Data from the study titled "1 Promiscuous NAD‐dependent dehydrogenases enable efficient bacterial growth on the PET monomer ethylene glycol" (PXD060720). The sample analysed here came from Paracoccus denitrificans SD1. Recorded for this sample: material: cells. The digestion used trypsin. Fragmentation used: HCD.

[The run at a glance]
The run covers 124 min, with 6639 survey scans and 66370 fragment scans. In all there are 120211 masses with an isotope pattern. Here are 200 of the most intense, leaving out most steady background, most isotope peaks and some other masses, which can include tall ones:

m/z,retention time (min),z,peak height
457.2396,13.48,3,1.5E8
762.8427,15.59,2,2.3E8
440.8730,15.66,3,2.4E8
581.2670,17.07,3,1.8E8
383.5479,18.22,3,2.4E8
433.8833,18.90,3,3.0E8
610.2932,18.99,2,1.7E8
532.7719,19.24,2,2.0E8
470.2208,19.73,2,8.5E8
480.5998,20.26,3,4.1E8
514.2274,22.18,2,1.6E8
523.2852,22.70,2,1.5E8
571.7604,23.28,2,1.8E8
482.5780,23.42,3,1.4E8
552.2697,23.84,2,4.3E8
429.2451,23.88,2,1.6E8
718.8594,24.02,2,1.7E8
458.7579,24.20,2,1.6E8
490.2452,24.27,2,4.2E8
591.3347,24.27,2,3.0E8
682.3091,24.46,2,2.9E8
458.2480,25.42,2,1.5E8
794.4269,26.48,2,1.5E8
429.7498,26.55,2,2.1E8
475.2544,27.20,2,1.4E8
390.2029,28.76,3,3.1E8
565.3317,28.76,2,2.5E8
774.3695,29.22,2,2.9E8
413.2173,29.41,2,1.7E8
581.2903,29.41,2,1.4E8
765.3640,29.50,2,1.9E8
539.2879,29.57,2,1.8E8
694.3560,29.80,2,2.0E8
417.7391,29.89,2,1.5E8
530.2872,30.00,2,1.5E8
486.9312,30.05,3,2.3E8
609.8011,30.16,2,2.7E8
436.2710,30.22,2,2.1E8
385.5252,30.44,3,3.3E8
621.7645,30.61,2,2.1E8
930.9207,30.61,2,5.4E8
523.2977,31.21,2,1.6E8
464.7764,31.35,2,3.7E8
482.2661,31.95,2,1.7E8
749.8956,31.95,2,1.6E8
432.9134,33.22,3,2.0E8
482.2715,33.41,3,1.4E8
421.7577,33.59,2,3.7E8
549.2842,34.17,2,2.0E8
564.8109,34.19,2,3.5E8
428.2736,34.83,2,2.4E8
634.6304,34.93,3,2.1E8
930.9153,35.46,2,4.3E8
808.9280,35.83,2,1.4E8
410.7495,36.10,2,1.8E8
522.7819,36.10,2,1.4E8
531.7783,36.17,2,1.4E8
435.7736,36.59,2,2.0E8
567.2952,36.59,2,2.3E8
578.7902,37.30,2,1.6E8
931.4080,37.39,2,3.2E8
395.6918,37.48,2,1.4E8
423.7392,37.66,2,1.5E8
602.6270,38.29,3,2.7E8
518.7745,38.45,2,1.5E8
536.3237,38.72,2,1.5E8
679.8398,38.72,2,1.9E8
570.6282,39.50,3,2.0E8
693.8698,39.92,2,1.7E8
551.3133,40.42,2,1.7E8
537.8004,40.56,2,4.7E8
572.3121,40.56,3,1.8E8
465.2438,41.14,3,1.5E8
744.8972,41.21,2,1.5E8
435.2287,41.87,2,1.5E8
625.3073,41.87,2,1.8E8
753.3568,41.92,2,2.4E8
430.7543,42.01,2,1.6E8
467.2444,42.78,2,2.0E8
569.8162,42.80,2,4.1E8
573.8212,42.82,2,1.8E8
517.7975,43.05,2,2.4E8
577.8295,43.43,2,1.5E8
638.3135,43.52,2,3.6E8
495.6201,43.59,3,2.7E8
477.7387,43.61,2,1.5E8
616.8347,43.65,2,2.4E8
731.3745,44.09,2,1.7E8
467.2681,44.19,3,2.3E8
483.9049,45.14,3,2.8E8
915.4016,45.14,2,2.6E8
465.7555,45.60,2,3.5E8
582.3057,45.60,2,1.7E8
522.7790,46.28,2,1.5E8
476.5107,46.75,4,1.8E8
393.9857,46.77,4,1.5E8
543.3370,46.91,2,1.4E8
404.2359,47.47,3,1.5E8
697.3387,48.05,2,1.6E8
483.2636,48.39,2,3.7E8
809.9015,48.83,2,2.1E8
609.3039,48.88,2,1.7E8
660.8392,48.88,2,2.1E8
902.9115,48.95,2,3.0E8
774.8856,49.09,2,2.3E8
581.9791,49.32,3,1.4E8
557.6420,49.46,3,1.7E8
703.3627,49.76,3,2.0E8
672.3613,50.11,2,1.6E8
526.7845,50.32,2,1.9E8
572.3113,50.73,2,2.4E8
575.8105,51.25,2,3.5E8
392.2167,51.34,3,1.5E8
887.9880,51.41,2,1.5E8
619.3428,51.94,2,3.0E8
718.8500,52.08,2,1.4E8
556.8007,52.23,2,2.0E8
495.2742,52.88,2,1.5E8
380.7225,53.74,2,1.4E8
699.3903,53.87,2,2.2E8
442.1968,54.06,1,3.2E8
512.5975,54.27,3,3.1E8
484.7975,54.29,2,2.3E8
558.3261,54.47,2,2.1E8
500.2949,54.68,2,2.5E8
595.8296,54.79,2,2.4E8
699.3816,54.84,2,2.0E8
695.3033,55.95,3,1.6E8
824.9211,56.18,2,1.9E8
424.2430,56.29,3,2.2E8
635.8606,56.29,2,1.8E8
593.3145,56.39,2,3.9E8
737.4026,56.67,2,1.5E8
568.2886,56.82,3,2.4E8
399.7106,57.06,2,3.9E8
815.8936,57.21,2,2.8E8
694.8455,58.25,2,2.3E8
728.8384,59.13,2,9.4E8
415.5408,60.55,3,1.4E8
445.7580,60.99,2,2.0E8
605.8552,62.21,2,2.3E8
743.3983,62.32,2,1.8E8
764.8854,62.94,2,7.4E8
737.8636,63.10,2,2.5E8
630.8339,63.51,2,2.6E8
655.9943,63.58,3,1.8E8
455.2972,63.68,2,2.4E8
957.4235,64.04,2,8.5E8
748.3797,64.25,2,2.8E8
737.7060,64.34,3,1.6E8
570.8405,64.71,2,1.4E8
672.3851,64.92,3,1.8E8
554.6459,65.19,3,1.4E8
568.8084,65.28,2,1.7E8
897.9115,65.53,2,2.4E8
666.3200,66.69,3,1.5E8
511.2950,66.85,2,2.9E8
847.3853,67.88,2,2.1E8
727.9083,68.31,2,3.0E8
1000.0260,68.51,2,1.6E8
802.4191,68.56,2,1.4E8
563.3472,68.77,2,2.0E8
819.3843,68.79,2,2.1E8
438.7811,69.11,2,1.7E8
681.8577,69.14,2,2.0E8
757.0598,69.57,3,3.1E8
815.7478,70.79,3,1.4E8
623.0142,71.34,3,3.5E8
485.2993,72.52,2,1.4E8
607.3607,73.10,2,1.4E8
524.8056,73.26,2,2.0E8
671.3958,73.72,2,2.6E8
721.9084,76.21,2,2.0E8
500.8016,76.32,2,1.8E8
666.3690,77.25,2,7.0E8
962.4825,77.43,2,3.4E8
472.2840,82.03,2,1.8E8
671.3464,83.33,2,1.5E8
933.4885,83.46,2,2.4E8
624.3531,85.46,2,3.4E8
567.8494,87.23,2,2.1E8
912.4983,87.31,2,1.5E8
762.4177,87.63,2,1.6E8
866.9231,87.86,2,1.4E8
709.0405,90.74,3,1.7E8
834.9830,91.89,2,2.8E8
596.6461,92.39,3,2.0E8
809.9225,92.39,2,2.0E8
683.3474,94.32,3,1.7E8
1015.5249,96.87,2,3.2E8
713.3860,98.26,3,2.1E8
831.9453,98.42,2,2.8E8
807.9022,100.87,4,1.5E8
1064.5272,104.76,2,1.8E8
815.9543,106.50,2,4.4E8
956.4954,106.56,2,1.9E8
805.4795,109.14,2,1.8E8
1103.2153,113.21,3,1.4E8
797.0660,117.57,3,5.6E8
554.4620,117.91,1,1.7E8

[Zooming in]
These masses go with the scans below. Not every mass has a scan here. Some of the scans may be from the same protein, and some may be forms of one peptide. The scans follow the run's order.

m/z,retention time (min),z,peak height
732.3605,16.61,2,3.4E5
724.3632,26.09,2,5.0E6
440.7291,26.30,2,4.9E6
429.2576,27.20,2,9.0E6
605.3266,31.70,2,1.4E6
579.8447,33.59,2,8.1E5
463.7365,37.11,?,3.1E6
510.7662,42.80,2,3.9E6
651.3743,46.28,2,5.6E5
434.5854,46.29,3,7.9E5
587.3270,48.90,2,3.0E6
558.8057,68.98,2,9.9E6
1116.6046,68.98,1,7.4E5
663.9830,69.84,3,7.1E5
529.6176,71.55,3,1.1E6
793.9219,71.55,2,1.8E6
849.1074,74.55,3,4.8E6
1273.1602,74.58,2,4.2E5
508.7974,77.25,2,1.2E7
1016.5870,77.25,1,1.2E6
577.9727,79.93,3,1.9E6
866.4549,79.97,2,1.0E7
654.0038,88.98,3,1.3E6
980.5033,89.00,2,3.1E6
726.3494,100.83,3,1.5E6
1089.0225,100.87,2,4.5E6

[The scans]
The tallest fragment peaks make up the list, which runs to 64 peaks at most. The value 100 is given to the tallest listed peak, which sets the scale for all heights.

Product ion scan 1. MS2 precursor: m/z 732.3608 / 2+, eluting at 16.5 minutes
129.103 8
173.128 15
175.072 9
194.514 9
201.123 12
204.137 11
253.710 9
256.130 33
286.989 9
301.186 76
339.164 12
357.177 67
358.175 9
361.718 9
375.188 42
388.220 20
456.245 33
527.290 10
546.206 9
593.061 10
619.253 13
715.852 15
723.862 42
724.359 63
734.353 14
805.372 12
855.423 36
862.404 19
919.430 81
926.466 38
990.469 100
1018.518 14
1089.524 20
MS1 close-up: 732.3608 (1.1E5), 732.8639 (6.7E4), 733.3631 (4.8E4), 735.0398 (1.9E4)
Assigned peaks: 129.103: y1-H2O | 173.128: internal VT-CO | 175.072: b2 | 201.123: internal VT | 204.137: y2 | 256.130: b3-H2O | 301.186: y3 | 357.177: b4-H2O | 375.188: b4 | 388.220: y4 | 456.245: b5-H2O | 527.290: b6-H2O | 723.862: prec-NH3^2 | 724.359: prec-NH3^2 13C | 734.353: y7 | 805.372: y8 | 862.404: y9 | 919.430: y10 | 926.466: y11-CH4SO | 990.469: y11 | 1089.524: y12
Ranked matches:
- SSVTVAGGAM(+15.99)QASPGK | 99%

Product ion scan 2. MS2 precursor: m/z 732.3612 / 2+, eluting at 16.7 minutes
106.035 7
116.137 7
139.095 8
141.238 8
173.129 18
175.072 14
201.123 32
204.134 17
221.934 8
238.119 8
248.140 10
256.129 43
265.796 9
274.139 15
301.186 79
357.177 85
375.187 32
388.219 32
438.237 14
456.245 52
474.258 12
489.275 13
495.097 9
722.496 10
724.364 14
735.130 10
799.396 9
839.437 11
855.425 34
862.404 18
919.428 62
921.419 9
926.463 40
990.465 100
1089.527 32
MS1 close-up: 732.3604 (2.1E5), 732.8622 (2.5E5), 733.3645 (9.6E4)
The same precursor as scan 1 and at about the same time. The peaks in common include scan 1's b4, y2, y3, y4, y9, y10, y11 and y12.
Assigned peaks: 173.129: internal VT-CO | 175.072: b2 | 201.123: internal VT | 204.134: y2 | 256.129: b3-H2O | 274.139: b3 | 301.186: y3 | 357.177: b4-H2O | 375.187: b4 | 388.219: y4 | 456.245: b5-H2O | 474.258: b5 | 855.425: y10-CH4SO | 862.404: y9 | 919.428: y10 | 926.463: y11-CH4SO | 990.465: y11 | 1089.527: y12
Ranked matches:
- SSVTVAGGAM(+15.99)QASPGK | 99%

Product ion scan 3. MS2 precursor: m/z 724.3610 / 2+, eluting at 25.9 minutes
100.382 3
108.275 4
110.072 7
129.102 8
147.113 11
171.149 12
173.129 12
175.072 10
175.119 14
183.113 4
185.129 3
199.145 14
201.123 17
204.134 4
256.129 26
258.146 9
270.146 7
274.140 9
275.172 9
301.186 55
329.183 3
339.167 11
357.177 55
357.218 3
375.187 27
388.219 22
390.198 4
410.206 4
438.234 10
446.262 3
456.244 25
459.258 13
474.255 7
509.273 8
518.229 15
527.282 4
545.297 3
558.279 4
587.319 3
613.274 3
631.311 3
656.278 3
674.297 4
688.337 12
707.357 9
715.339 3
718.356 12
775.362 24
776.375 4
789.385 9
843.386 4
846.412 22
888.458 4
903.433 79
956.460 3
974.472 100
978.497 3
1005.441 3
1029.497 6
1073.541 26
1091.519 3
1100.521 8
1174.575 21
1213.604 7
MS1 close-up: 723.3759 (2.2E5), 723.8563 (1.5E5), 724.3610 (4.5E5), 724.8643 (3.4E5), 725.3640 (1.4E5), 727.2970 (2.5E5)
Relative to scan 1, the neutral mass is about 16.00 Da lighter. Shared peaks include scan 1's b2, b4, y2, y3 and y4. Moved by the same mass: that scan's y7 to 718.356, y8 to 789.385, y9 to 846.412, y10 to 903.433, y11 to 974.472.
Assigned peaks: 129.102: y1-H2O | 147.113: y1 | 173.129: internal VT-CO | 175.072: b2 | 183.113: internal VT-H2O | 201.123: internal VT | 204.134: y2 | 256.129: b3-H2O | 274.140: b3 | 301.186: y3 | 329.183: internal TVAG | 357.177: b4-H2O | 375.187: b4 | 388.219: y4 | 446.262: a5 | 456.244: b5-H2O | 459.258: y5 | 474.255: b5 | 527.282: b6-H2O | 545.297: b6 | 587.319: y6 | 718.356: y7 | 789.385: y8 | 846.412: y9 | 903.433: y10 | 956.460: y11-H2O | 974.472: y11 | 1073.541: y12 | 1174.575: y13
Ranked matches:
- SSVTVAGGAMQASPGK | 99%

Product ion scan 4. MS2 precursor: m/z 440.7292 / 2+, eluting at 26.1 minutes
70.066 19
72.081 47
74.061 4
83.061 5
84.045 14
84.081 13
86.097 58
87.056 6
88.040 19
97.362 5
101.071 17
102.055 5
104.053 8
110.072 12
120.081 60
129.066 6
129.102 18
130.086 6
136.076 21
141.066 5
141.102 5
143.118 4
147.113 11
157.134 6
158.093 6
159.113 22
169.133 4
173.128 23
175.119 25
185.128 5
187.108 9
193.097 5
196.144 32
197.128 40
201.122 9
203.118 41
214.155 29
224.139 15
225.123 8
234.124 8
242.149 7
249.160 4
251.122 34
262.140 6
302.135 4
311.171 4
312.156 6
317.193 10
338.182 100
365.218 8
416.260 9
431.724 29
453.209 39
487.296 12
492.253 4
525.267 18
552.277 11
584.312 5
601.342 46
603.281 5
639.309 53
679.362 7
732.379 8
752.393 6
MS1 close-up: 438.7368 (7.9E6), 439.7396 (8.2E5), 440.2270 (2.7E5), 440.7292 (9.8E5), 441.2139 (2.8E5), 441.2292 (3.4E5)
Assigned peaks: 72.081: imm V | 84.045: imm Q-NH3 | 86.097: imm L/I | 88.040: imm D | 101.071: a1 | 136.076: imm Y | 158.093: y1-NH3 | 159.113: internal SV-CO | 173.128: internal LS-CO | 175.119: y1 | 187.108: internal SV | 201.122: internal LS | 214.155: a2 | 224.139: b2-H2O | 225.123: b2-NH3 | 242.149: b2 | 302.135: internal SVD | 311.171: b3-H2O | 312.156: b3-NH3 | 338.182: y2 | 431.724: prec-H2O^2 | 453.209: y3 | 525.267: b5-H2O | 552.277: y4 | 639.309: y5 | 752.393: y6
Ranked matches:
- QLSVDYR | 99%

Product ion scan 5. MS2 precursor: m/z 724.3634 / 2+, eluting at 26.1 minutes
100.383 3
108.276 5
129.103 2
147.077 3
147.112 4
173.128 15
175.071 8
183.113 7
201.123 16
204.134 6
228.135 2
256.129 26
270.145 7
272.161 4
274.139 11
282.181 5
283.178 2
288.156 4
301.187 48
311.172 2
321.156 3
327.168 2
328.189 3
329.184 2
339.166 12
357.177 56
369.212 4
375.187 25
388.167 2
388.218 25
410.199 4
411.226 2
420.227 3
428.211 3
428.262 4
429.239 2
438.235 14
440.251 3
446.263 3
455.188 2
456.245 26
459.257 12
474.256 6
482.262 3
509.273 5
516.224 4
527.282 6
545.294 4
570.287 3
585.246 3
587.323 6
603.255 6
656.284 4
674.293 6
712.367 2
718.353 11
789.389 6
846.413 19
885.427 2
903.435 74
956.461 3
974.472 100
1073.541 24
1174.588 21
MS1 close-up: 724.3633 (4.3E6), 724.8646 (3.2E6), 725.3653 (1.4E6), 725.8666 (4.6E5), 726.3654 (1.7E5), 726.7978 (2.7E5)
Same precursor as scan 3 and at about the same time. The peaks in common include scan 3's y5, y7, y8, y9, y10, y11, y12 and y13.
Assigned peaks: 129.103: y1-H2O | 147.077: a2 | 147.112: y1 | 173.128: internal VT-CO | 175.071: b2 | 183.113: internal VT-H2O | 201.123: internal VT | 204.134: y2 | 228.135: internal VAG | 256.129: b3-H2O | 270.145: internal SVT-H2O | 272.161: internal TVA | 274.139: b3 | 283.178: y3-H2O | 288.156: internal SVT | 301.187: y3 | 329.184: internal TVAG | 357.177: b4-H2O | 375.187: b4 | 388.167: internal GAMQ | 388.218: y4 | 446.263: a5 | 456.245: b5-H2O | 459.257: y5 | 474.256: b5 | 527.282: b6-H2O | 545.294: b6 | 570.287: y6-NH3 | 712.367: b9-H2O | 718.353: y7 | 789.389: y8 | 846.413: y9 | 885.427: y10-H2O | 903.435: y10 | 956.461: y11-H2O | 974.472: y11 | 1073.541: y12 | 1174.588: y13
Ranked matches:
- SSVTVAGGAMQASPGK | 99%

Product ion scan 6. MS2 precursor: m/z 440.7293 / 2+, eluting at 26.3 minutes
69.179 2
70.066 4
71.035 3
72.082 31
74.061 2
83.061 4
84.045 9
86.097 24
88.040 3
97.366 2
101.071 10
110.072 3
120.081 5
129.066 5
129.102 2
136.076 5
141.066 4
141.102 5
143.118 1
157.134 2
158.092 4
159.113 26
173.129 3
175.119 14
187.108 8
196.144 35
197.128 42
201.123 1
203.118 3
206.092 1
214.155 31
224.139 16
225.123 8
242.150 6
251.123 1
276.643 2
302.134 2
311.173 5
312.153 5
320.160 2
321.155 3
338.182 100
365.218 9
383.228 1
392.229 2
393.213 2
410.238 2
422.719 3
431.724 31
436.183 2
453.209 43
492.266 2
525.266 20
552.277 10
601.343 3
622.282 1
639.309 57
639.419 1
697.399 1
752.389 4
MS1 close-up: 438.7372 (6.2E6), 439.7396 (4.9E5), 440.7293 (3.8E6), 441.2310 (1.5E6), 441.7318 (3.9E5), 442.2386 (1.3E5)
The same precursor as scan 4 and at about the same time. Shared peaks include that scan's b2, y1, y2, y3, y4, y5 and y6.
Assigned peaks: 72.082: imm V | 84.045: imm Q-NH3 | 86.097: imm L/I | 88.040: imm D | 101.071: a1 | 136.076: imm Y | 158.092: y1-NH3 | 159.113: internal SV-CO | 173.129: internal LS-CO | 175.119: y1 | 187.108: internal SV | 201.123: internal LS | 214.155: a2 | 224.139: b2-H2O | 225.123: b2-NH3 | 242.150: b2 | 276.643: y4^2 | 302.134: internal SVD | 311.173: b3-H2O | 312.153: b3-NH3 | 320.160: y5^2 | 321.155: y2-NH3 | 338.182: y2 | 410.238: b4-H2O | 431.724: prec-H2O^2 | 436.183: y3-NH3 | 453.209: y3 | 525.266: b5-H2O | 552.277: y4 | 622.282: y5-NH3 | 639.309: y5 | 752.389: y6
Ranked matches:
- QLSVDYR | 99%

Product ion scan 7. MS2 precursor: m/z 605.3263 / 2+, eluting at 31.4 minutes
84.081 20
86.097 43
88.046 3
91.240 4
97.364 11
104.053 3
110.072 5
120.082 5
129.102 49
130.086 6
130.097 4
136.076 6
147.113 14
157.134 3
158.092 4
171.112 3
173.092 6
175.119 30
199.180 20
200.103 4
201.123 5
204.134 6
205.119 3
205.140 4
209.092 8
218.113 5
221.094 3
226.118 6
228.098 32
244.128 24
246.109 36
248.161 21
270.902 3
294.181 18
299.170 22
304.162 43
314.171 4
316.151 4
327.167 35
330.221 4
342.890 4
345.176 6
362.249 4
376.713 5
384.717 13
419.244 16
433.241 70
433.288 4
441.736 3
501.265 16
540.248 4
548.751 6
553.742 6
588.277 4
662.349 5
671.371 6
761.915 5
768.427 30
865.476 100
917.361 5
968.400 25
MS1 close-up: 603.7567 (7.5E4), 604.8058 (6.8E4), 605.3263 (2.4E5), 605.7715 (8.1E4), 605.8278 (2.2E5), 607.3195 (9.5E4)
Assigned peaks: 84.081: imm K-NH3 | 86.097: imm L/I | 129.102: y1-H2O | 130.086: y1-NH3 | 147.113: y1 | 171.112: internal GL | 201.123: internal TV | 204.134: y2 | 218.113: a3 | 228.098: b3-H2O | 246.109: b3 | 294.181: internal VPP | 316.151: y3-NH3 | 327.167: b4-H2O | 345.176: b4 | 384.717: y8^2 | 433.241: y9^2 | 501.265: y5 | 671.371: y7 | 768.427: y8 | 865.476: y9
Ranked matches:
- SGTVPPGLPAEGK | 99%

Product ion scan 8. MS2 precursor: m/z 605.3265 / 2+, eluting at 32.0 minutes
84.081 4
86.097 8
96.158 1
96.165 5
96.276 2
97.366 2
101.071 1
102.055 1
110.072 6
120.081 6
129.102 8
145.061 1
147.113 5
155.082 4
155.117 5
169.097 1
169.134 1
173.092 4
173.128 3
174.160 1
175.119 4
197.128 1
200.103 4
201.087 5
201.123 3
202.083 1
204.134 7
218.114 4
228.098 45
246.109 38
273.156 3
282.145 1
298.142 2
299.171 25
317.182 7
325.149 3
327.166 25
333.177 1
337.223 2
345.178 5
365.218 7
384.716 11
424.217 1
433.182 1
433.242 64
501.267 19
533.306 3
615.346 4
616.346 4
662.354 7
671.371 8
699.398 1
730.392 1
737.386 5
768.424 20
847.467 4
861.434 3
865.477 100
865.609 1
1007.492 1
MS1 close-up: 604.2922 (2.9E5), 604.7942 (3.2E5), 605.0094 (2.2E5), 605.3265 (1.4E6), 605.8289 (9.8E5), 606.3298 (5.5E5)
Same precursor as scan 7. The peaks in common include scan 7's y1, y2, y5, y7, y8, y8^2, y9 and y9^2.
Assigned peaks: 84.081: imm K-NH3 | 86.097: imm L/I | 102.055: imm E | 129.102: y1-H2O | 145.061: b2 | 147.113: y1 | 155.082: internal PG | 169.097: internal PA | 169.134: internal VP-CO | 173.092: internal AE-CO | 173.128: internal TV-CO | 197.128: internal VP | 201.087: internal AE | 201.123: internal TV | 204.134: y2 | 218.114: a3 | 228.098: b3-H2O | 246.109: b3 | 298.142: internal PAE | 317.182: a4 | 327.166: b4-H2O | 333.177: y3 | 345.178: b4 | 365.218: internal PPGL | 384.716: y8^2 | 424.217: b5-H2O | 433.242: y9^2 | 501.267: y5 | 533.306: y11^2 | 671.371: y7 | 768.424: y8 | 847.467: y9-H2O | 865.477: y9
Ranked matches:
- SGTVPPGLPAEGK | 99%

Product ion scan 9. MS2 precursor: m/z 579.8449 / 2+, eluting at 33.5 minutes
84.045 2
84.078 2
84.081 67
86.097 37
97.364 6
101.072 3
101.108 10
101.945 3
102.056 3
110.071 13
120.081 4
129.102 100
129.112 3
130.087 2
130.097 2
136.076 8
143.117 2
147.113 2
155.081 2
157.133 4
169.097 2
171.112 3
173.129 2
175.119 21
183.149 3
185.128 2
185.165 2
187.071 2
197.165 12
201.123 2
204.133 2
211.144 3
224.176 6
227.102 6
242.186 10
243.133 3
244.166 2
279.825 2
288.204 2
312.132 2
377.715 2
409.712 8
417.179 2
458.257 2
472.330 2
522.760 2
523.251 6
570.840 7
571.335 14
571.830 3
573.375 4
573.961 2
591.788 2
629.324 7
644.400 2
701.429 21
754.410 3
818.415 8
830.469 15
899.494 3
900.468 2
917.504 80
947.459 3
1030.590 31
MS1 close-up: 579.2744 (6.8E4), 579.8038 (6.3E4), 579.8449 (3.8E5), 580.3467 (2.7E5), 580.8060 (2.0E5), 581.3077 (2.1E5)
Assigned peaks: 84.045: imm E-H2O | 84.081: imm K-NH3 | 86.097: imm L/I | 101.108: a1 | 102.056: imm E | 129.112: imm R | 157.133: internal AL-CO | 173.129: internal LS-CO | 175.119: y1 | 185.128: internal AL | 187.071: internal EG | 201.123: internal LS | 224.176: b2-H2O | 242.186: b2 | 288.204: y2 | 458.257: b4 | 472.330: y4 | 570.840: prec-H2O^2 | 571.335: prec-NH3^2 | 573.375: y5 | 644.400: y6 | 701.429: y7 | 830.469: y8 | 899.494: y9-H2O | 900.468: y9-NH3 | 917.504: y9 | 1030.590: y10
Ranked matches:
- KLSEGATALIR | 99%

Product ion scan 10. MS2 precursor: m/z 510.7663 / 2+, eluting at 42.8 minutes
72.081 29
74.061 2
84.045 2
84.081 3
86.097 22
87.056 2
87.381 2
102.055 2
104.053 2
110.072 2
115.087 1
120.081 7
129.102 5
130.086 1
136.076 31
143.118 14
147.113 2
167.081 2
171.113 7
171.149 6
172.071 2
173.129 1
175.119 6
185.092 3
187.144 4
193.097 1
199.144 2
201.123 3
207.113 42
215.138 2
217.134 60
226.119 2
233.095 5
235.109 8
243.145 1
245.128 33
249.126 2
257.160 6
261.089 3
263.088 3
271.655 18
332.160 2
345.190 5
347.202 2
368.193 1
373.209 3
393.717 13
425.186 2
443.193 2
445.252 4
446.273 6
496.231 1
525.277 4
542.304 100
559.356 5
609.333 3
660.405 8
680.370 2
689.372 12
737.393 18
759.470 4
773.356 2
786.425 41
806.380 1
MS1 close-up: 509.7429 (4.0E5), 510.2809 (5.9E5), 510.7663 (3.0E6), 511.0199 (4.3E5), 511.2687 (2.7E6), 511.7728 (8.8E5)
Assigned peaks: 72.081: imm V | 87.056: imm N | 120.081: imm F | 136.076: imm Y | 175.119: y1 | 207.113: a2 | 217.134: internal PF-CO | 235.109: b2 | 245.128: internal PF | 257.160: y2-NH3 | 271.655: y5^2 | 332.160: b3 | 345.190: y6^2 | 368.193: internal PGNV | 393.717: y7^2 | 445.252: y4 | 525.277: y5-NH3 | 542.304: y5 | 689.372: y6 | 786.425: y7
Ranked matches:
- AYPFPGNVR | 99%
Likely also present: GGGIGASFTVR [z=2] - 172.071: b3 | 609.333: y5 | 680.370: y6 | 737.393: y7

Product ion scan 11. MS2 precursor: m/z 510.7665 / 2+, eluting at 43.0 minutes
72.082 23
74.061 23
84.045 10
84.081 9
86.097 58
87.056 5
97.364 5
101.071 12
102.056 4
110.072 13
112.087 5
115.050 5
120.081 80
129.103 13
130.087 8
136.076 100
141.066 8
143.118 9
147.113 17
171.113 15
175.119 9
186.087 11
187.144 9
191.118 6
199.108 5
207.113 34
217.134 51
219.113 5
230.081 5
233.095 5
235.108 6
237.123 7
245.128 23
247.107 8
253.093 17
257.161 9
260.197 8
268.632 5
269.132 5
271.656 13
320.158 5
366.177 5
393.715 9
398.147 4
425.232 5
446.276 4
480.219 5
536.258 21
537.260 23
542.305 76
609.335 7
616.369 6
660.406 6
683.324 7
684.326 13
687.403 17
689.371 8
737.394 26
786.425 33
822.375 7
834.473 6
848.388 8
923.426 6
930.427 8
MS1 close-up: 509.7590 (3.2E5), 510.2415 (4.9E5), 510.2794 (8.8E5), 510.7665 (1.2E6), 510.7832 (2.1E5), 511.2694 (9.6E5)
Same precursor as scan 10 and at about the same time. Recurring here: scan 10's b2, y1, y5, y5^2, y6, y7 and y7^2.
Assigned peaks: 72.082: imm V | 87.056: imm N | 112.087: imm R-NH3 | 120.081: imm F | 136.076: imm Y | 175.119: y1 | 207.113: a2 | 217.134: internal PF-CO | 235.108: b2 | 245.128: internal PF | 257.161: y2-NH3 | 271.656: y5^2 | 393.715: y7^2 | 542.305: y5 | 689.371: y6 | 786.425: y7
Ranked matches:
- AYPFPGNVR | 95%
Likely also present: GGAFAQVELK [z=2] - 115.050: b2 | 147.113: y1 | 186.087: b3 | 260.197: y2 | 616.369: y5 | 687.403: y6 | 834.473: y7

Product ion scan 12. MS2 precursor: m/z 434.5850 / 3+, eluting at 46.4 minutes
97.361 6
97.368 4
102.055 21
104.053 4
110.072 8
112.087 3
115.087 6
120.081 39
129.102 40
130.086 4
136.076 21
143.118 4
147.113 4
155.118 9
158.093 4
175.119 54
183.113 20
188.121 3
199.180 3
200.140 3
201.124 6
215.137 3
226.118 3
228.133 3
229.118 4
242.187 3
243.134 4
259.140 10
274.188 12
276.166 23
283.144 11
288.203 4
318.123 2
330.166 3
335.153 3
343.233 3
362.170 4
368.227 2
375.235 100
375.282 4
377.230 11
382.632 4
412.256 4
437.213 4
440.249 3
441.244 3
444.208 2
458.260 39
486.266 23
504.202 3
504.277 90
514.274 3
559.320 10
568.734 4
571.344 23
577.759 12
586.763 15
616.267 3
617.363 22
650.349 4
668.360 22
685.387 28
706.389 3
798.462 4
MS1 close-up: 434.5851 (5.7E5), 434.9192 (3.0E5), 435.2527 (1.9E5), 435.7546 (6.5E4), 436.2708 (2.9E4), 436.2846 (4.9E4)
Assigned peaks: 102.055: imm E | 112.087: imm R-NH3 | 158.093: y1-NH3 | 175.119: y1 | 183.113: internal VT-H2O | 188.121: y3^2 | 200.140: internal LN-CO | 201.124: internal VT | 215.137: internal LT | 228.133: internal LN | 229.118: internal DL | 242.187: b2 | 243.134: internal IE | 259.140: y2-NH3 | 276.166: y2 | 330.166: internal LTD | 343.233: b3 | 375.235: y3 | 440.249: b4-H2O | 444.208: internal TDLN | 458.260: b4 | 486.266: y4-H2O | 504.277: y4 | 571.344: b5 | 617.363: y5 | 668.360: b6-NH3 | 685.387: b6
Ranked matches:
- KLTDLNIEVTR | 99%

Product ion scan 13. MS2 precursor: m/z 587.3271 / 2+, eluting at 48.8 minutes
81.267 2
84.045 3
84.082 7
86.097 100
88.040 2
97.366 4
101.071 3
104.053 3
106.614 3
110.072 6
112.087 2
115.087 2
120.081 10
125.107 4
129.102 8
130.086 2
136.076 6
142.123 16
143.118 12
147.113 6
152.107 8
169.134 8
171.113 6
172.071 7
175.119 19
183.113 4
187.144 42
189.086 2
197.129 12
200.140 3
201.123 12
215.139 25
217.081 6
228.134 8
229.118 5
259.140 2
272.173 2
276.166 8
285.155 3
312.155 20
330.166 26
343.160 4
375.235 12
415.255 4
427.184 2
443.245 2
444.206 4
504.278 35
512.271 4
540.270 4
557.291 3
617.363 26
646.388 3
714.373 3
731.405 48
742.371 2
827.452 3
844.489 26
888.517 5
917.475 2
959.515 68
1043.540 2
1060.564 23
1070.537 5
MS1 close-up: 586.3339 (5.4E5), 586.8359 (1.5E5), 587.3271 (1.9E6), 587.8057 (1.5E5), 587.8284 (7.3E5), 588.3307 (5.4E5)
Against scan 12, the neutral mass is about 128.09 Da lighter. Recurring here: that scan's y1, y2, y3, y4 and y5. Moved by the same mass: that scan's b3 to 215.139 (b2 here), b4 to 330.166 (b3 here), b5 to 443.245 (b4 here), b6 to 557.291 (b5 here).
Assigned peaks: 84.045: imm E-H2O | 86.097: imm L/I | 88.040: imm D | 112.087: imm R-NH3 | 175.119: y1 | 183.113: internal VT-H2O | 187.144: a2 | 189.086: internal TD-CO | 197.129: b2-H2O | 200.140: internal LN-CO | 201.123: internal VT | 215.139: b2 | 217.081: internal TD | 228.134: internal LN | 229.118: internal DL | 259.140: y2-NH3 | 276.166: y2 | 312.155: b3-H2O | 330.166: b3 | 343.160: internal DLN | 375.235: y3 | 415.255: a4 | 443.245: b4 | 444.206: internal TDLN | 504.278: y4 | 540.270: b5-NH3 | 557.291: b5 | 617.363: y5 | 714.373: y6-NH3 | 731.405: y6 | 844.489: y7 | 959.515: y8 | 1043.540: y9-NH3 | 1060.564: y9
Ranked matches:
- LTDLNIEVTR | 99%

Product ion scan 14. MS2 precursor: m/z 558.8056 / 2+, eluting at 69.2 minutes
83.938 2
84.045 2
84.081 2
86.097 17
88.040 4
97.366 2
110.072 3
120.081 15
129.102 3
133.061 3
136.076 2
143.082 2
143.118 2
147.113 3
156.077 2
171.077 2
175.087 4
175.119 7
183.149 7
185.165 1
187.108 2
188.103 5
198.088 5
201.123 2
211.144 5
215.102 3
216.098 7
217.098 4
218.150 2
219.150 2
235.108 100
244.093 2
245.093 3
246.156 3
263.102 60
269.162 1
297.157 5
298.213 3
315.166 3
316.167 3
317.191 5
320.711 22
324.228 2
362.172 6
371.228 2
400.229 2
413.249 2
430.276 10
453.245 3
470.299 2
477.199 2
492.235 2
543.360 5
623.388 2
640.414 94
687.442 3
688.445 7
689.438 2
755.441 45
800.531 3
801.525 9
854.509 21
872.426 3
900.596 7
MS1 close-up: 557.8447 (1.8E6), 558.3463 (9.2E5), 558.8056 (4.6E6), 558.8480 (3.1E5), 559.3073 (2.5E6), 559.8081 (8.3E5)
Assigned peaks: 86.097: imm L/I | 88.040: a1 | 120.081: imm F | 143.082: internal AA | 175.119: y1 | 183.149: internal PI-CO | 187.108: internal VD-CO | 211.144: internal PI | 215.102: internal VD | 235.108: a2 | 245.093: b2-H2O | 246.156: y2 | 263.102: b2 | 298.213: internal ILA | 317.191: y3 | 320.711: y6^2 | 324.228: internal PIL | 362.172: b3 | 413.249: y4-NH3 | 430.276: y4 | 477.199: b4 | 543.360: y5 | 623.388: y6-NH3 | 640.414: y6 | 755.441: y7 | 854.509: y8
Ranked matches:
- DFVDPILAAR | 99%

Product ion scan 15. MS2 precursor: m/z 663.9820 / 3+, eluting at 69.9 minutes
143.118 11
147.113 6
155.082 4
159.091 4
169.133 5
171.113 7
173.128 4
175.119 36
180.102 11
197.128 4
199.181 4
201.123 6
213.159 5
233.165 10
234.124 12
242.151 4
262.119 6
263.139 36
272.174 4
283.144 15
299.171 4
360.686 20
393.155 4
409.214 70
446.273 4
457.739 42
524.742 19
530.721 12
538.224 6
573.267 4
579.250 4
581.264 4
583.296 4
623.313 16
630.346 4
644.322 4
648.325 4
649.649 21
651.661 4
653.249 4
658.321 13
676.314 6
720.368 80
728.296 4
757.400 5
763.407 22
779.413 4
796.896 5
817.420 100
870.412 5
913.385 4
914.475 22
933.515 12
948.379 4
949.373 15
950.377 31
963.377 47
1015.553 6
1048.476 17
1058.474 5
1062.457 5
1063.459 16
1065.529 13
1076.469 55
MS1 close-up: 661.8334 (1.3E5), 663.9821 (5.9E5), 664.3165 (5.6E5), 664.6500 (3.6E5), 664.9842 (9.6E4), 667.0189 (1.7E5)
Assigned peaks: 143.118: internal GL-CO | 155.082: internal PG | 171.113: internal GL | 175.119: y1 | 283.144: a2 | 360.686: y6^2 | 409.214: y7^2 | 457.739: y8^2 | 623.313: y5 | 676.314: b5 | 720.368: y6 | 817.420: y7 | 914.475: y8 | 963.377: b8 | 1048.476: a9 | 1076.469: b9
Ranked matches:
- YFDLHGDDLPPPGLYDR | 90%

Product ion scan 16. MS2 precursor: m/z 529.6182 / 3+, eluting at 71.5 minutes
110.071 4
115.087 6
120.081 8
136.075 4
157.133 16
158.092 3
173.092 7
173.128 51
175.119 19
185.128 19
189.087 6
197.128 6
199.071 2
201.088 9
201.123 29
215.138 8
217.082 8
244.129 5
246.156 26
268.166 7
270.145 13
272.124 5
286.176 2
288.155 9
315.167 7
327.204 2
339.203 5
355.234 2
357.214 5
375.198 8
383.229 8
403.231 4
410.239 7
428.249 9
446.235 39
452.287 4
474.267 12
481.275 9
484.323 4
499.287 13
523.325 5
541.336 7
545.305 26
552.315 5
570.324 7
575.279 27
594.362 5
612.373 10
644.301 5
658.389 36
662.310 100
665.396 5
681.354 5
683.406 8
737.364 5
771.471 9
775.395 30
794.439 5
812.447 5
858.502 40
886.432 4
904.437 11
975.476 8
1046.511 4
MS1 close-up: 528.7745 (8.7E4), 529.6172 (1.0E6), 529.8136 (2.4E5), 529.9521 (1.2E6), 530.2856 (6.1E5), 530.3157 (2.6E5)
Assigned peaks: 157.133: a2 | 158.092: y1-NH3 | 173.092: internal TA | 175.119: y1 | 185.128: b2 | 189.087: internal SE-CO | 197.128: internal LT-H2O | 199.071: internal SE-H2O | 201.088: internal AE | 215.138: internal LT | 217.082: internal SE | 244.129: internal TAA | 246.156: y2 | 268.166: internal ALT-H2O | 272.124: internal AAE | 286.176: internal ALT | 315.167: internal TAAA | 357.214: internal ALTA | 375.198: y3 | 446.235: y4 | 452.287: b5-H2O | 523.325: b6-H2O | 541.336: b6 | 575.279: y5 | 594.362: b7-H2O | 612.373: b7 | 644.301: y6-H2O | 662.310: y6 | 665.396: b8-H2O | 683.406: b8 | 775.395: y7 | 794.439: b9-H2O | 812.447: b9 | 886.432: y8-H2O | 904.437: y8 | 975.476: y9 | 1046.511: y10
Ranked matches:
- LALTAAAAEISEAEAR | 98%
Likely also present: SLSILAAVER [z=2] - 201.123: b2 | 288.155: b3 | 403.231: y3 | 474.267: y4 | 545.305: y5 | 658.389: y6 | 771.471: y7 | 858.502: y8

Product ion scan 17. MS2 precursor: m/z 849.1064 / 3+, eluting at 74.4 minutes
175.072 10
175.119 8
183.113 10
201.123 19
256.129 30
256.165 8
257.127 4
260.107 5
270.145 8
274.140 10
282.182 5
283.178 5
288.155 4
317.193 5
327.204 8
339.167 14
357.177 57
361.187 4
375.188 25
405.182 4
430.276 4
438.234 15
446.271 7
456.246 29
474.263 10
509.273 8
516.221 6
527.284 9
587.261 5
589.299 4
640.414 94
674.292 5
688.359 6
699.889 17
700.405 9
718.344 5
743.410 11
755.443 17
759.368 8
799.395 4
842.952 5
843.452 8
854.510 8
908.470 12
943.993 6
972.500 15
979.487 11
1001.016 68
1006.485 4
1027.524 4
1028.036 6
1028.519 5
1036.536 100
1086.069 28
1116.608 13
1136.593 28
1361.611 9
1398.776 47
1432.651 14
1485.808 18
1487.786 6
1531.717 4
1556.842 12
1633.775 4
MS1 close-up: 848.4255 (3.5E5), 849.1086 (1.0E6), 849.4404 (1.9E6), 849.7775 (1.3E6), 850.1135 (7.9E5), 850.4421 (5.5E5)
Relative to scan 5, this peptide measures about 1097.59 Da heavier. Shared peaks include that scan's b2, b3 and b4. Moved by the same mass: that scan's y3 to 1398.776 (y13 here), y4 to 1485.808 (y14 here), y5 to 1556.842 (y15 here).
Assigned peaks: 175.072: b2 | 175.119: y1 | 183.113: internal VT-H2O | 201.123: internal VT | 256.129: b3-H2O | 256.165: internal LAA | 257.127: internal AGGA | 260.107: internal MQ | 270.145: internal SVT-H2O | 274.140: b3 | 283.178: internal PGK | 288.155: internal SVT | 317.193: y3 | 357.177: b4-H2O | 375.188: b4 | 430.276: y4 | 456.246: b5-H2O | 527.284: b6-H2O | 640.414: y6 | 699.889: y13^2 | 743.410: y14^2 | 755.443: y7 | 842.952: y16^2 | 843.452: y16^2 13C | 854.510: y8 | 908.470: y17^2 | 943.993: y18^2 | 972.500: y19^2 | 1001.016: y20^2 | 1027.524: y21-H2O^2 | 1036.536: y21^2 | 1086.069: y22^2 | 1116.608: y10 | 1136.593: y23^2 | 1398.776: y13 | 1485.808: y14 | 1556.842: y15
Ranked matches:
- SSVTVAGGAMQASPGKDFVDPILAAR | 99%

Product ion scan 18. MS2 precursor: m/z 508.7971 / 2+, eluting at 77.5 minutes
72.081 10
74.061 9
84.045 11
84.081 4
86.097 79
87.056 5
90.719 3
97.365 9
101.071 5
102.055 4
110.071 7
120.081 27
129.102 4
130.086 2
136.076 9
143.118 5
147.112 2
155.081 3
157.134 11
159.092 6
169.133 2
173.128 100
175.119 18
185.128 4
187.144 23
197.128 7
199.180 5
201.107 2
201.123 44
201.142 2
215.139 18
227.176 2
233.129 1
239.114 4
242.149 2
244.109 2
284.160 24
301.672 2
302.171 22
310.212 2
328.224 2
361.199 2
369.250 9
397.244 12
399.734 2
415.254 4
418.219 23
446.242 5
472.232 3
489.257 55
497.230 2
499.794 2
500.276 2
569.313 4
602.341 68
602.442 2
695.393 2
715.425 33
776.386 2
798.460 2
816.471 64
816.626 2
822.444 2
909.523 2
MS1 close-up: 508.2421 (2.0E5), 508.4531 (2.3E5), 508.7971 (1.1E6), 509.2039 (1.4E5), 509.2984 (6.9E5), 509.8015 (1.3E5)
Assigned peaks: 74.061: imm T | 86.097: imm L/I | 157.134: internal LA-CO | 159.092: imm W | 173.128: a2 | 175.119: y1 | 185.128: internal LA | 187.144: internal LT-CO | 197.128: internal LT-H2O | 199.180: internal LL-CO | 201.123: b2 | 215.139: internal LT | 227.176: internal LL | 242.149: internal LAG | 244.109: internal GW | 284.160: b3-H2O | 301.672: y5^2 | 302.171: b3 | 310.212: internal LTL-H2O | 328.224: internal LTL | 361.199: y2 | 397.244: b4-H2O | 399.734: y7-H2O^2 | 415.254: b4 | 418.219: y3 | 472.232: y4-NH3 | 489.257: y4 | 499.794: prec-H2O^2 | 602.341: y5 | 715.425: y6 | 798.460: y7-H2O | 816.471: y7
Ranked matches:
- SLTLLAGWR | 99%

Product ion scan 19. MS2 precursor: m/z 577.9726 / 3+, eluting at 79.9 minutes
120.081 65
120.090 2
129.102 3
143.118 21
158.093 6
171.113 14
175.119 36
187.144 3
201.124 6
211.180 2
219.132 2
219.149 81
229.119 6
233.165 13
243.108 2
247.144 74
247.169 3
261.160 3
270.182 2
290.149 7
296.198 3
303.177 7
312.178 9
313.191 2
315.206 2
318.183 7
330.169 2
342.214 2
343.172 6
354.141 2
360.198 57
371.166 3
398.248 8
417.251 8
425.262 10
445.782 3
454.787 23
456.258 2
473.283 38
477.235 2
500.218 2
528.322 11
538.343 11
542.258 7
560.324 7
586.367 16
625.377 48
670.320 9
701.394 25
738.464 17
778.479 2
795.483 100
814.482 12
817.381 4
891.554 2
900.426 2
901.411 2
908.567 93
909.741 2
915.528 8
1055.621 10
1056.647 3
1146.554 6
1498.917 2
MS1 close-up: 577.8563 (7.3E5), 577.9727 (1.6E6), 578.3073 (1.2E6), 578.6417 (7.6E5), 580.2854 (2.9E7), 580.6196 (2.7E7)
Assigned peaks: 120.081: imm F | 143.118: a2 | 158.093: y1-NH3 | 171.113: b2 | 175.119: y1 | 303.177: y3 | 343.172: y4-NH3 | 360.198: y4 | 371.166: internal NQQ | 456.258: y5-NH3 | 473.283: y5 | 477.235: internal FTLD | 542.258: b5 | 586.367: y6 | 670.320: b6 | 701.394: y7 | 814.482: y8 | 817.381: b7 | 900.426: b8-H2O | 901.411: b8-NH3 | 915.528: y9 | 1146.554: b10
Ranked matches:
- AVENQQFTLDLLGGAR | 99%
Likely also present: VFLGLSLLHR [z=2] - 247.144: b2 | 312.178: y2 | 417.251: b4 | 425.262: y3 | 538.343: y4 | 625.377: y5 | 738.464: y6 | 795.483: y7 | 908.567: y8

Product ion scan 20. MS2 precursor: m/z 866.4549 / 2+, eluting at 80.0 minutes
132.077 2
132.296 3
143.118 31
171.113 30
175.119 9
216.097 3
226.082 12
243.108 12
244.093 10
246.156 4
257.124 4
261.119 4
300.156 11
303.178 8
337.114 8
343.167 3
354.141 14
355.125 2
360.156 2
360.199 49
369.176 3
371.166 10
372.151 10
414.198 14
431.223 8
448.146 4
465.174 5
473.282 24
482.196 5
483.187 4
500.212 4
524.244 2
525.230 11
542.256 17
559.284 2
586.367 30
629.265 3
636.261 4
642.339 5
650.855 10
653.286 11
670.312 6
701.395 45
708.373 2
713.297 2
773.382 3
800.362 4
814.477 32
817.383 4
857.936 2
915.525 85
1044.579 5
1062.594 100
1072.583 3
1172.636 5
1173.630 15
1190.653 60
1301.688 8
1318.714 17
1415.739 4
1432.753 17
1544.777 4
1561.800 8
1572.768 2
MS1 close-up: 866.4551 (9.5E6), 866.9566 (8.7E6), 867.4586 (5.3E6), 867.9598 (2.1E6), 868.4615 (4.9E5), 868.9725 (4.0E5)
Same neutral mass as scan 19, in a different charge state and at about the same time. Shared peaks include that scan's y1, y3, y4, y5, y6, y7, y8 and y9.
Assigned peaks: 143.118: a2 | 171.113: b2 | 175.119: y1 | 216.097: internal EN-CO | 226.082: internal EN-H2O | 243.108: internal NQ | 244.093: internal EN | 246.156: y2 | 257.124: internal QQ | 300.156: b3 | 303.178: y3 | 354.141: internal ENQ-H2O | 360.199: y4 | 371.166: internal NQQ | 372.151: internal ENQ | 414.198: b4 | 473.282: y5 | 500.212: internal ENQQ | 524.244: b5-H2O | 525.230: b5-NH3 | 542.256: b5 | 586.367: y6 | 650.855: y12-H2O^2 | 653.286: b6-NH3 | 670.312: b6 | 701.395: y7 | 708.373: y13-NH3^2 | 800.362: b7-NH3 | 814.477: y8 | 817.383: b7 | 857.936: prec-NH3^2 | 915.525: y9 | 1044.579: y10-H2O | 1062.594: y10 | 1172.636: y11-H2O | 1173.630: y11-NH3 | 1190.653: y11 | 1301.688: y12-NH3 | 1318.714: y12 | 1415.739: y13-NH3 | 1432.753: y13 | 1544.777: y14-NH3 | 1561.800: y14
Ranked matches:
- AVENQQFTLDLLGGAR | 99%

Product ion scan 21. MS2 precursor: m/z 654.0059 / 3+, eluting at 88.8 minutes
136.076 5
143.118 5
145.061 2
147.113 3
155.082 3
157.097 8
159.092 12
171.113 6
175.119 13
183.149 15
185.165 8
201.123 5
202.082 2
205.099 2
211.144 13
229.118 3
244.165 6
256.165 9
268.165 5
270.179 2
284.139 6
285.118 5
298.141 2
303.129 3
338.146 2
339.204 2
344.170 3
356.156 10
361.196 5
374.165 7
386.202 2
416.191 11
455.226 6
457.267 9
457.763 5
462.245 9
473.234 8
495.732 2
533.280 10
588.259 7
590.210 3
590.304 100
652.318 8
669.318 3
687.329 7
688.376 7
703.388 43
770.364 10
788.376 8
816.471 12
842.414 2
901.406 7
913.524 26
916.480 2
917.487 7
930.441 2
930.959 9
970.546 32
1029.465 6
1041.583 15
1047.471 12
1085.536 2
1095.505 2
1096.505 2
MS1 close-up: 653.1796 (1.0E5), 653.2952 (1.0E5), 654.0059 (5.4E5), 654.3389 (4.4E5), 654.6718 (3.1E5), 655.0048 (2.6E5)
Assigned peaks: 143.118: internal AV-CO | 145.061: b2 | 155.082: internal GP | 159.092: imm W | 171.113: internal AV | 175.119: y1 | 183.149: internal PL-CO | 201.123: internal VT | 202.082: b3 | 211.144: internal PL | 268.165: internal GPL | 285.118: b4-H2O | 303.129: b4 | 339.204: internal AGPL | 344.170: y2-NH3 | 356.156: b5-H2O | 361.196: y2 | 374.165: b5 | 416.191: internal GATW | 455.226: b6-H2O | 457.267: y8^2 | 462.245: y3 | 473.234: b6 | 533.280: y4 | 588.259: b7 | 590.304: y5 | 669.318: b8-H2O | 687.329: b8 | 703.388: y6 | 770.364: b9-H2O | 788.376: b9 | 816.471: y7 | 901.406: b10-H2O | 913.524: y8 | 970.546: y9 | 1029.465: b12-H2O | 1041.583: y10 | 1047.471: b12
Ranked matches:
- SGGTAVDVTMAGPLLGATWR | 99%

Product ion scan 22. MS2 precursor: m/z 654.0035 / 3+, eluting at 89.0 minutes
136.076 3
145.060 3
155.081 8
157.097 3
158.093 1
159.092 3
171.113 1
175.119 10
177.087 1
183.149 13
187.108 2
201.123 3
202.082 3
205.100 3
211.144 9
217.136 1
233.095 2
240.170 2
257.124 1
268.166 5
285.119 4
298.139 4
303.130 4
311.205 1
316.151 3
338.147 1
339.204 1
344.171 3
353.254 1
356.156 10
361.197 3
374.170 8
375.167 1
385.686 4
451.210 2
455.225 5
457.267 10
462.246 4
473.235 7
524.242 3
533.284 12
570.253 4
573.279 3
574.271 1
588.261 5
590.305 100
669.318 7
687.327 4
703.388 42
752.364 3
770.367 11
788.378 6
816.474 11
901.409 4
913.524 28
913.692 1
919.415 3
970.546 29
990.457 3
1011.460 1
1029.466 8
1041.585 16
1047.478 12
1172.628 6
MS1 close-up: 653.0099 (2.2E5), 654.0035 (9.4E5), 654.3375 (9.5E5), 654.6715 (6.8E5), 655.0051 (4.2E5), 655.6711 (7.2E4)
Same precursor as scan 21 and at about the same time. The peaks in common include scan 21's y4, y5, y6, y7, y8, y8^2, y9 and y10.
Assigned peaks: 145.060: b2 | 155.081: internal GP | 158.093: y1-NH3 | 159.092: imm W | 171.113: internal AV | 175.119: y1 | 183.149: internal PL-CO | 201.123: internal VT | 202.082: b3 | 205.100: internal TM-CO | 211.144: internal PL | 233.095: internal TM | 268.166: internal GPL | 285.119: b4-H2O | 298.139: internal DVT-H2O | 303.130: b4 | 316.151: internal DVT | 339.204: internal AGPL | 344.171: y2-NH3 | 356.156: b5-H2O | 361.197: y2 | 374.170: b5 | 455.225: b6-H2O | 457.267: y8^2 | 462.246: y3 | 473.235: b6 | 533.284: y4 | 570.253: b7-H2O | 573.279: y5-NH3 | 588.261: b7 | 590.305: y5 | 669.318: b8-H2O | 687.327: b8 | 703.388: y6 | 770.367: b9-H2O | 788.378: b9 | 816.474: y7 | 901.409: b10-H2O | 913.524: y8 | 919.415: b10 | 970.546: y9 | 990.457: b11 | 1029.466: b12-H2O | 1041.585: y10 | 1047.478: b12 | 1172.628: y11
Ranked matches:
- SGGTAVDVTMAGPLLGATWR | 99%

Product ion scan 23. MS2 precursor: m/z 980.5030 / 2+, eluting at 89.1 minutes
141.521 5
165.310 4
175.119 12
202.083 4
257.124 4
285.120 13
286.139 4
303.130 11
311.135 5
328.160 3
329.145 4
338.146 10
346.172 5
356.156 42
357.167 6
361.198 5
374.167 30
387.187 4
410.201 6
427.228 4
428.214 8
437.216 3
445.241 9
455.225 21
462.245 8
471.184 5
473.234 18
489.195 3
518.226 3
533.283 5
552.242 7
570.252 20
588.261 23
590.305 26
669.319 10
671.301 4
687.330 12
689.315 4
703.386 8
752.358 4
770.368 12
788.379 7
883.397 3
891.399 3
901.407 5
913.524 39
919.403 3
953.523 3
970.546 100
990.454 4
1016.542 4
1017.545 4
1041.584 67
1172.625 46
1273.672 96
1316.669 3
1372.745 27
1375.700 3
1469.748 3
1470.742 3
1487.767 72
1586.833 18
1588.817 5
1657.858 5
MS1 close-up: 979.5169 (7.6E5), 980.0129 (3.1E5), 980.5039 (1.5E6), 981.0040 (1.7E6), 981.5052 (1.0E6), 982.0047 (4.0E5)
Same neutral mass as scan 22, in a different charge state and at about the same time. The peaks in common include that scan's y3, y4, y5, y6, y8, y9, y10 and y11.
Assigned peaks: 175.119: y1 | 202.083: b3 | 285.120: b4-H2O | 286.139: internal AVD | 303.130: b4 | 346.172: a5 | 356.156: b5-H2O | 361.198: y2 | 374.167: b5 | 387.187: internal TAVD | 445.241: a6 | 455.225: b6-H2O | 462.245: y3 | 473.234: b6 | 533.283: y4 | 570.252: b7-H2O | 588.261: b7 | 590.305: y5 | 669.319: b8-H2O | 687.330: b8 | 703.386: y6 | 770.368: b9-H2O | 788.379: b9 | 901.407: b10-H2O | 913.524: y8 | 953.523: y9-NH3 | 970.546: y9 | 990.454: b11 | 1041.584: y10 | 1172.625: y11 | 1273.672: y12 | 1372.745: y13 | 1469.748: y14-H2O | 1470.742: y14-NH3 | 1487.767: y14 | 1586.833: y15 | 1657.858: y16
Ranked matches:
- SGGTAVDVTMAGPLLGATWR | 99%

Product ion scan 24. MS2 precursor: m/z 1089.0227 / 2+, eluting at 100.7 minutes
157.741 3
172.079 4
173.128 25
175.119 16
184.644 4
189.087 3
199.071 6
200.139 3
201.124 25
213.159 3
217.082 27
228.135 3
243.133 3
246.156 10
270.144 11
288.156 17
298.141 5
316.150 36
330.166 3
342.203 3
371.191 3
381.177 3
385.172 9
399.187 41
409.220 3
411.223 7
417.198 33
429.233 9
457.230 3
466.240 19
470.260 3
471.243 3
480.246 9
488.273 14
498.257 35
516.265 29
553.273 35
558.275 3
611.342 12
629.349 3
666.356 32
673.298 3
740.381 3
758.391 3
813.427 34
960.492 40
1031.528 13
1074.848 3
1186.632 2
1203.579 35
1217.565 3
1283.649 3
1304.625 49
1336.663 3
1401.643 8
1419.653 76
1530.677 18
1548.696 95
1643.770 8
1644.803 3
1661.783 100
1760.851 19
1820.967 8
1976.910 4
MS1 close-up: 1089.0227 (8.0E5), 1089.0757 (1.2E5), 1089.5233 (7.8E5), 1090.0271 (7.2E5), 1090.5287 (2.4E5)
Assigned peaks: 173.128: a2 | 175.119: y1 | 189.087: internal SE-CO | 199.071: internal SE-H2O | 201.124: b2 | 213.159: internal VL | 217.082: internal SE | 243.133: internal LE | 246.156: y2 | 270.144: b3-H2O | 288.156: b3 | 298.141: internal SEV-H2O | 316.150: internal SEV | 330.166: internal ISE | 342.203: internal EVL | 399.187: b4-H2O | 409.220: y3 | 417.198: b4 | 429.233: internal ISEV | 457.230: internal VLED | 466.240: y4 | 471.243: internal EVLE | 488.273: a5 | 498.257: b5-H2O | 516.265: b5 | 553.273: y5 | 611.342: b6-H2O | 629.349: b6 | 666.356: y6 | 740.381: b7-H2O | 758.391: b7 | 813.427: y7 | 960.492: y8 | 1031.528: y9 | 1203.579: y11 | 1304.625: y12 | 1401.643: y13-H2O | 1419.653: y13 | 1530.677: y14-H2O | 1548.696: y14 | 1643.770: y15-H2O | 1661.783: y15 | 1760.851: y16 | 1976.910: y18
Ranked matches:
- SISEVLEDTDGAFFLSGYAR | 99%

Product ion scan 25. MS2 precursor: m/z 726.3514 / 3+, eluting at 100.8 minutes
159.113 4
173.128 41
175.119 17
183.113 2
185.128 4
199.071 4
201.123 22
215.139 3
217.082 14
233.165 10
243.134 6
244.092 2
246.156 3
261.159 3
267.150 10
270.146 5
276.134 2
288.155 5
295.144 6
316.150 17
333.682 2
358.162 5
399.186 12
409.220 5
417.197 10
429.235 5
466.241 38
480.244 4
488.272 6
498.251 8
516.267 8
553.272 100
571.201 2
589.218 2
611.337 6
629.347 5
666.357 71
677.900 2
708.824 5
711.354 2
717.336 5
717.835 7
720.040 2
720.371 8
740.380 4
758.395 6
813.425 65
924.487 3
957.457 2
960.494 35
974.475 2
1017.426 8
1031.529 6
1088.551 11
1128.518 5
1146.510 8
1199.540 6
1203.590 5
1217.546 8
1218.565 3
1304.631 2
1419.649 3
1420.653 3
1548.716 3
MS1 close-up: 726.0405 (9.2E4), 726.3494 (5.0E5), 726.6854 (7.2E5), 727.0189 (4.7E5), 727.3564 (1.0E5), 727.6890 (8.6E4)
Same neutral mass as scan 24, in a different charge state and at about the same time. Recurring here: scan 24's y4, y5, y6, y7, y8, y9, y12 and y13.
Assigned peaks: 173.128: a2 | 175.119: y1 | 183.113: b2-H2O | 199.071: internal SE-H2O | 201.123: b2 | 215.139: internal LE-CO | 217.082: internal SE | 233.165: internal FL-CO | 243.134: internal LE | 244.092: internal DGA | 246.156: y2 | 261.159: internal FL | 267.150: internal FF-CO | 270.146: b3-H2O | 276.134: internal GAF | 288.155: b3 | 295.144: internal FF | 316.150: internal SEV | 333.682: y6^2 | 358.162: internal LED | 399.186: b4-H2O | 409.220: y3 | 417.197: b4 | 429.235: internal ISEV | 466.241: y4 | 488.272: a5 | 498.251: b5-H2O | 516.267: b5 | 553.272: y5 | 611.337: b6-H2O | 629.347: b6 | 666.357: y6 | 740.380: b7-H2O | 758.395: b7 | 813.425: y7 | 960.494: y8 | 974.475: b9 | 1031.529: y9 | 1088.551: y10 | 1146.510: b11 | 1199.540: b12-H2O | 1217.546: b12 | 1304.631: y12 | 1419.649: y13 | 1420.653: y13 13C
Ranked matches:
- SISEVLEDTDGAFFLSGYAR | 99%

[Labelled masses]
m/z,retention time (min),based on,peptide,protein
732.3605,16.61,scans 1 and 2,SSVTVAGGAM(+15.99)QASPGK,Outer membrane protein beta-barrel domain-containing protein (A1B811)
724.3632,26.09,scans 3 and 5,SSVTVAGGAMQASPGK,Outer membrane protein beta-barrel domain-containing protein (A1B811)
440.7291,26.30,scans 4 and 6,QLSVDYR,Outer membrane protein beta-barrel domain-containing protein (A1B811)
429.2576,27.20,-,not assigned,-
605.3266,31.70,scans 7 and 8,SGTVPPGLPAEGK,Outer membrane protein beta-barrel domain-containing protein (A1B811)
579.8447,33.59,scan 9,KLSEGATALIR,DNA-binding transcriptional regulator NtrC (A1B9J9)
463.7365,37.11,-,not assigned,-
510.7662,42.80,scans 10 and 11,AYPFPGNVR,DNA-binding transcriptional regulator NtrC (A1B9J9)
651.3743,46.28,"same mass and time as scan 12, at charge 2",KLTDLNIEVTR,DNA-binding transcriptional regulator NtrC (A1B9J9)
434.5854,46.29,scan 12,KLTDLNIEVTR,DNA-binding transcriptional regulator NtrC (A1B9J9)
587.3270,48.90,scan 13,LTDLNIEVTR,DNA-binding transcriptional regulator NtrC (A1B9J9)
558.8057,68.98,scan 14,DFVDPILAAR,Outer membrane protein beta-barrel domain-containing protein (A1B811)
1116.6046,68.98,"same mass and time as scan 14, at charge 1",DFVDPILAAR,Outer membrane protein beta-barrel domain-containing protein (A1B811)
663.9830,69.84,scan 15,YFDLHGDDLPPPGLYDR,DNA-binding transcriptional regulator NtrC (A1B9J9)
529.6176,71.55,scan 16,LALTAAAAEISEAEAR,DNA-binding transcriptional regulator NtrC (A1B9J9)
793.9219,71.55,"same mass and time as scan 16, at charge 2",LALTAAAAEISEAEAR,DNA-binding transcriptional regulator NtrC (A1B9J9)
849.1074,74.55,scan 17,SSVTVAGGAMQASPGKDFVDPILAAR,Outer membrane protein beta-barrel domain-containing protein (A1B811)
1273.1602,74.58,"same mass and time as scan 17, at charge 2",SSVTVAGGAMQASPGKDFVDPILAAR,Outer membrane protein beta-barrel domain-containing protein (A1B811)
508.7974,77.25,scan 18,SLTLLAGWR,Outer membrane protein beta-barrel domain-containing protein (A1B811)
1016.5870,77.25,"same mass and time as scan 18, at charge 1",SLTLLAGWR,Outer membrane protein beta-barrel domain-containing protein (A1B811)
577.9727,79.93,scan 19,AVENQQFTLDLLGGAR,Outer membrane protein beta-barrel domain-containing protein (A1B811)
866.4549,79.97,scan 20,AVENQQFTLDLLGGAR,Outer membrane protein beta-barrel domain-containing protein (A1B811)
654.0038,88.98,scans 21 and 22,SGGTAVDVTMAGPLLGATWR,Outer membrane protein beta-barrel domain-containing protein (A1B811)
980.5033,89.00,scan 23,SGGTAVDVTMAGPLLGATWR,Outer membrane protein beta-barrel domain-containing protein (A1B811)
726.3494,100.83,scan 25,SISEVLEDTDGAFFLSGYAR,Outer membrane protein beta-barrel domain-containing protein (A1B811)
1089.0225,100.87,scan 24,SISEVLEDTDGAFFLSGYAR,Outer membrane protein beta-barrel domain-containing protein (A1B811)

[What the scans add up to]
- Scans 1, 2, 3, 4, 5, 6, 7, 8, 14, 17, 18, 19, 20, 21, 22, 23, 24 and 25: 9 peptides of Outer membrane protein beta-barrel domain-containing protein (Pden_3587, A1B811). These scans cover residues 55-74, 92-104, 109-133, 139-164 and 214-240 of its 241 residues.
- Scans 9, 10, 11, 12, 13, 15 and 16: 6 peptides of DNA-binding transcriptional regulator NtrC (Pden_4129, A1B9J9). These scans cover residues 320-339, 348-363, 416-432 and 470-480 of its 485 residues.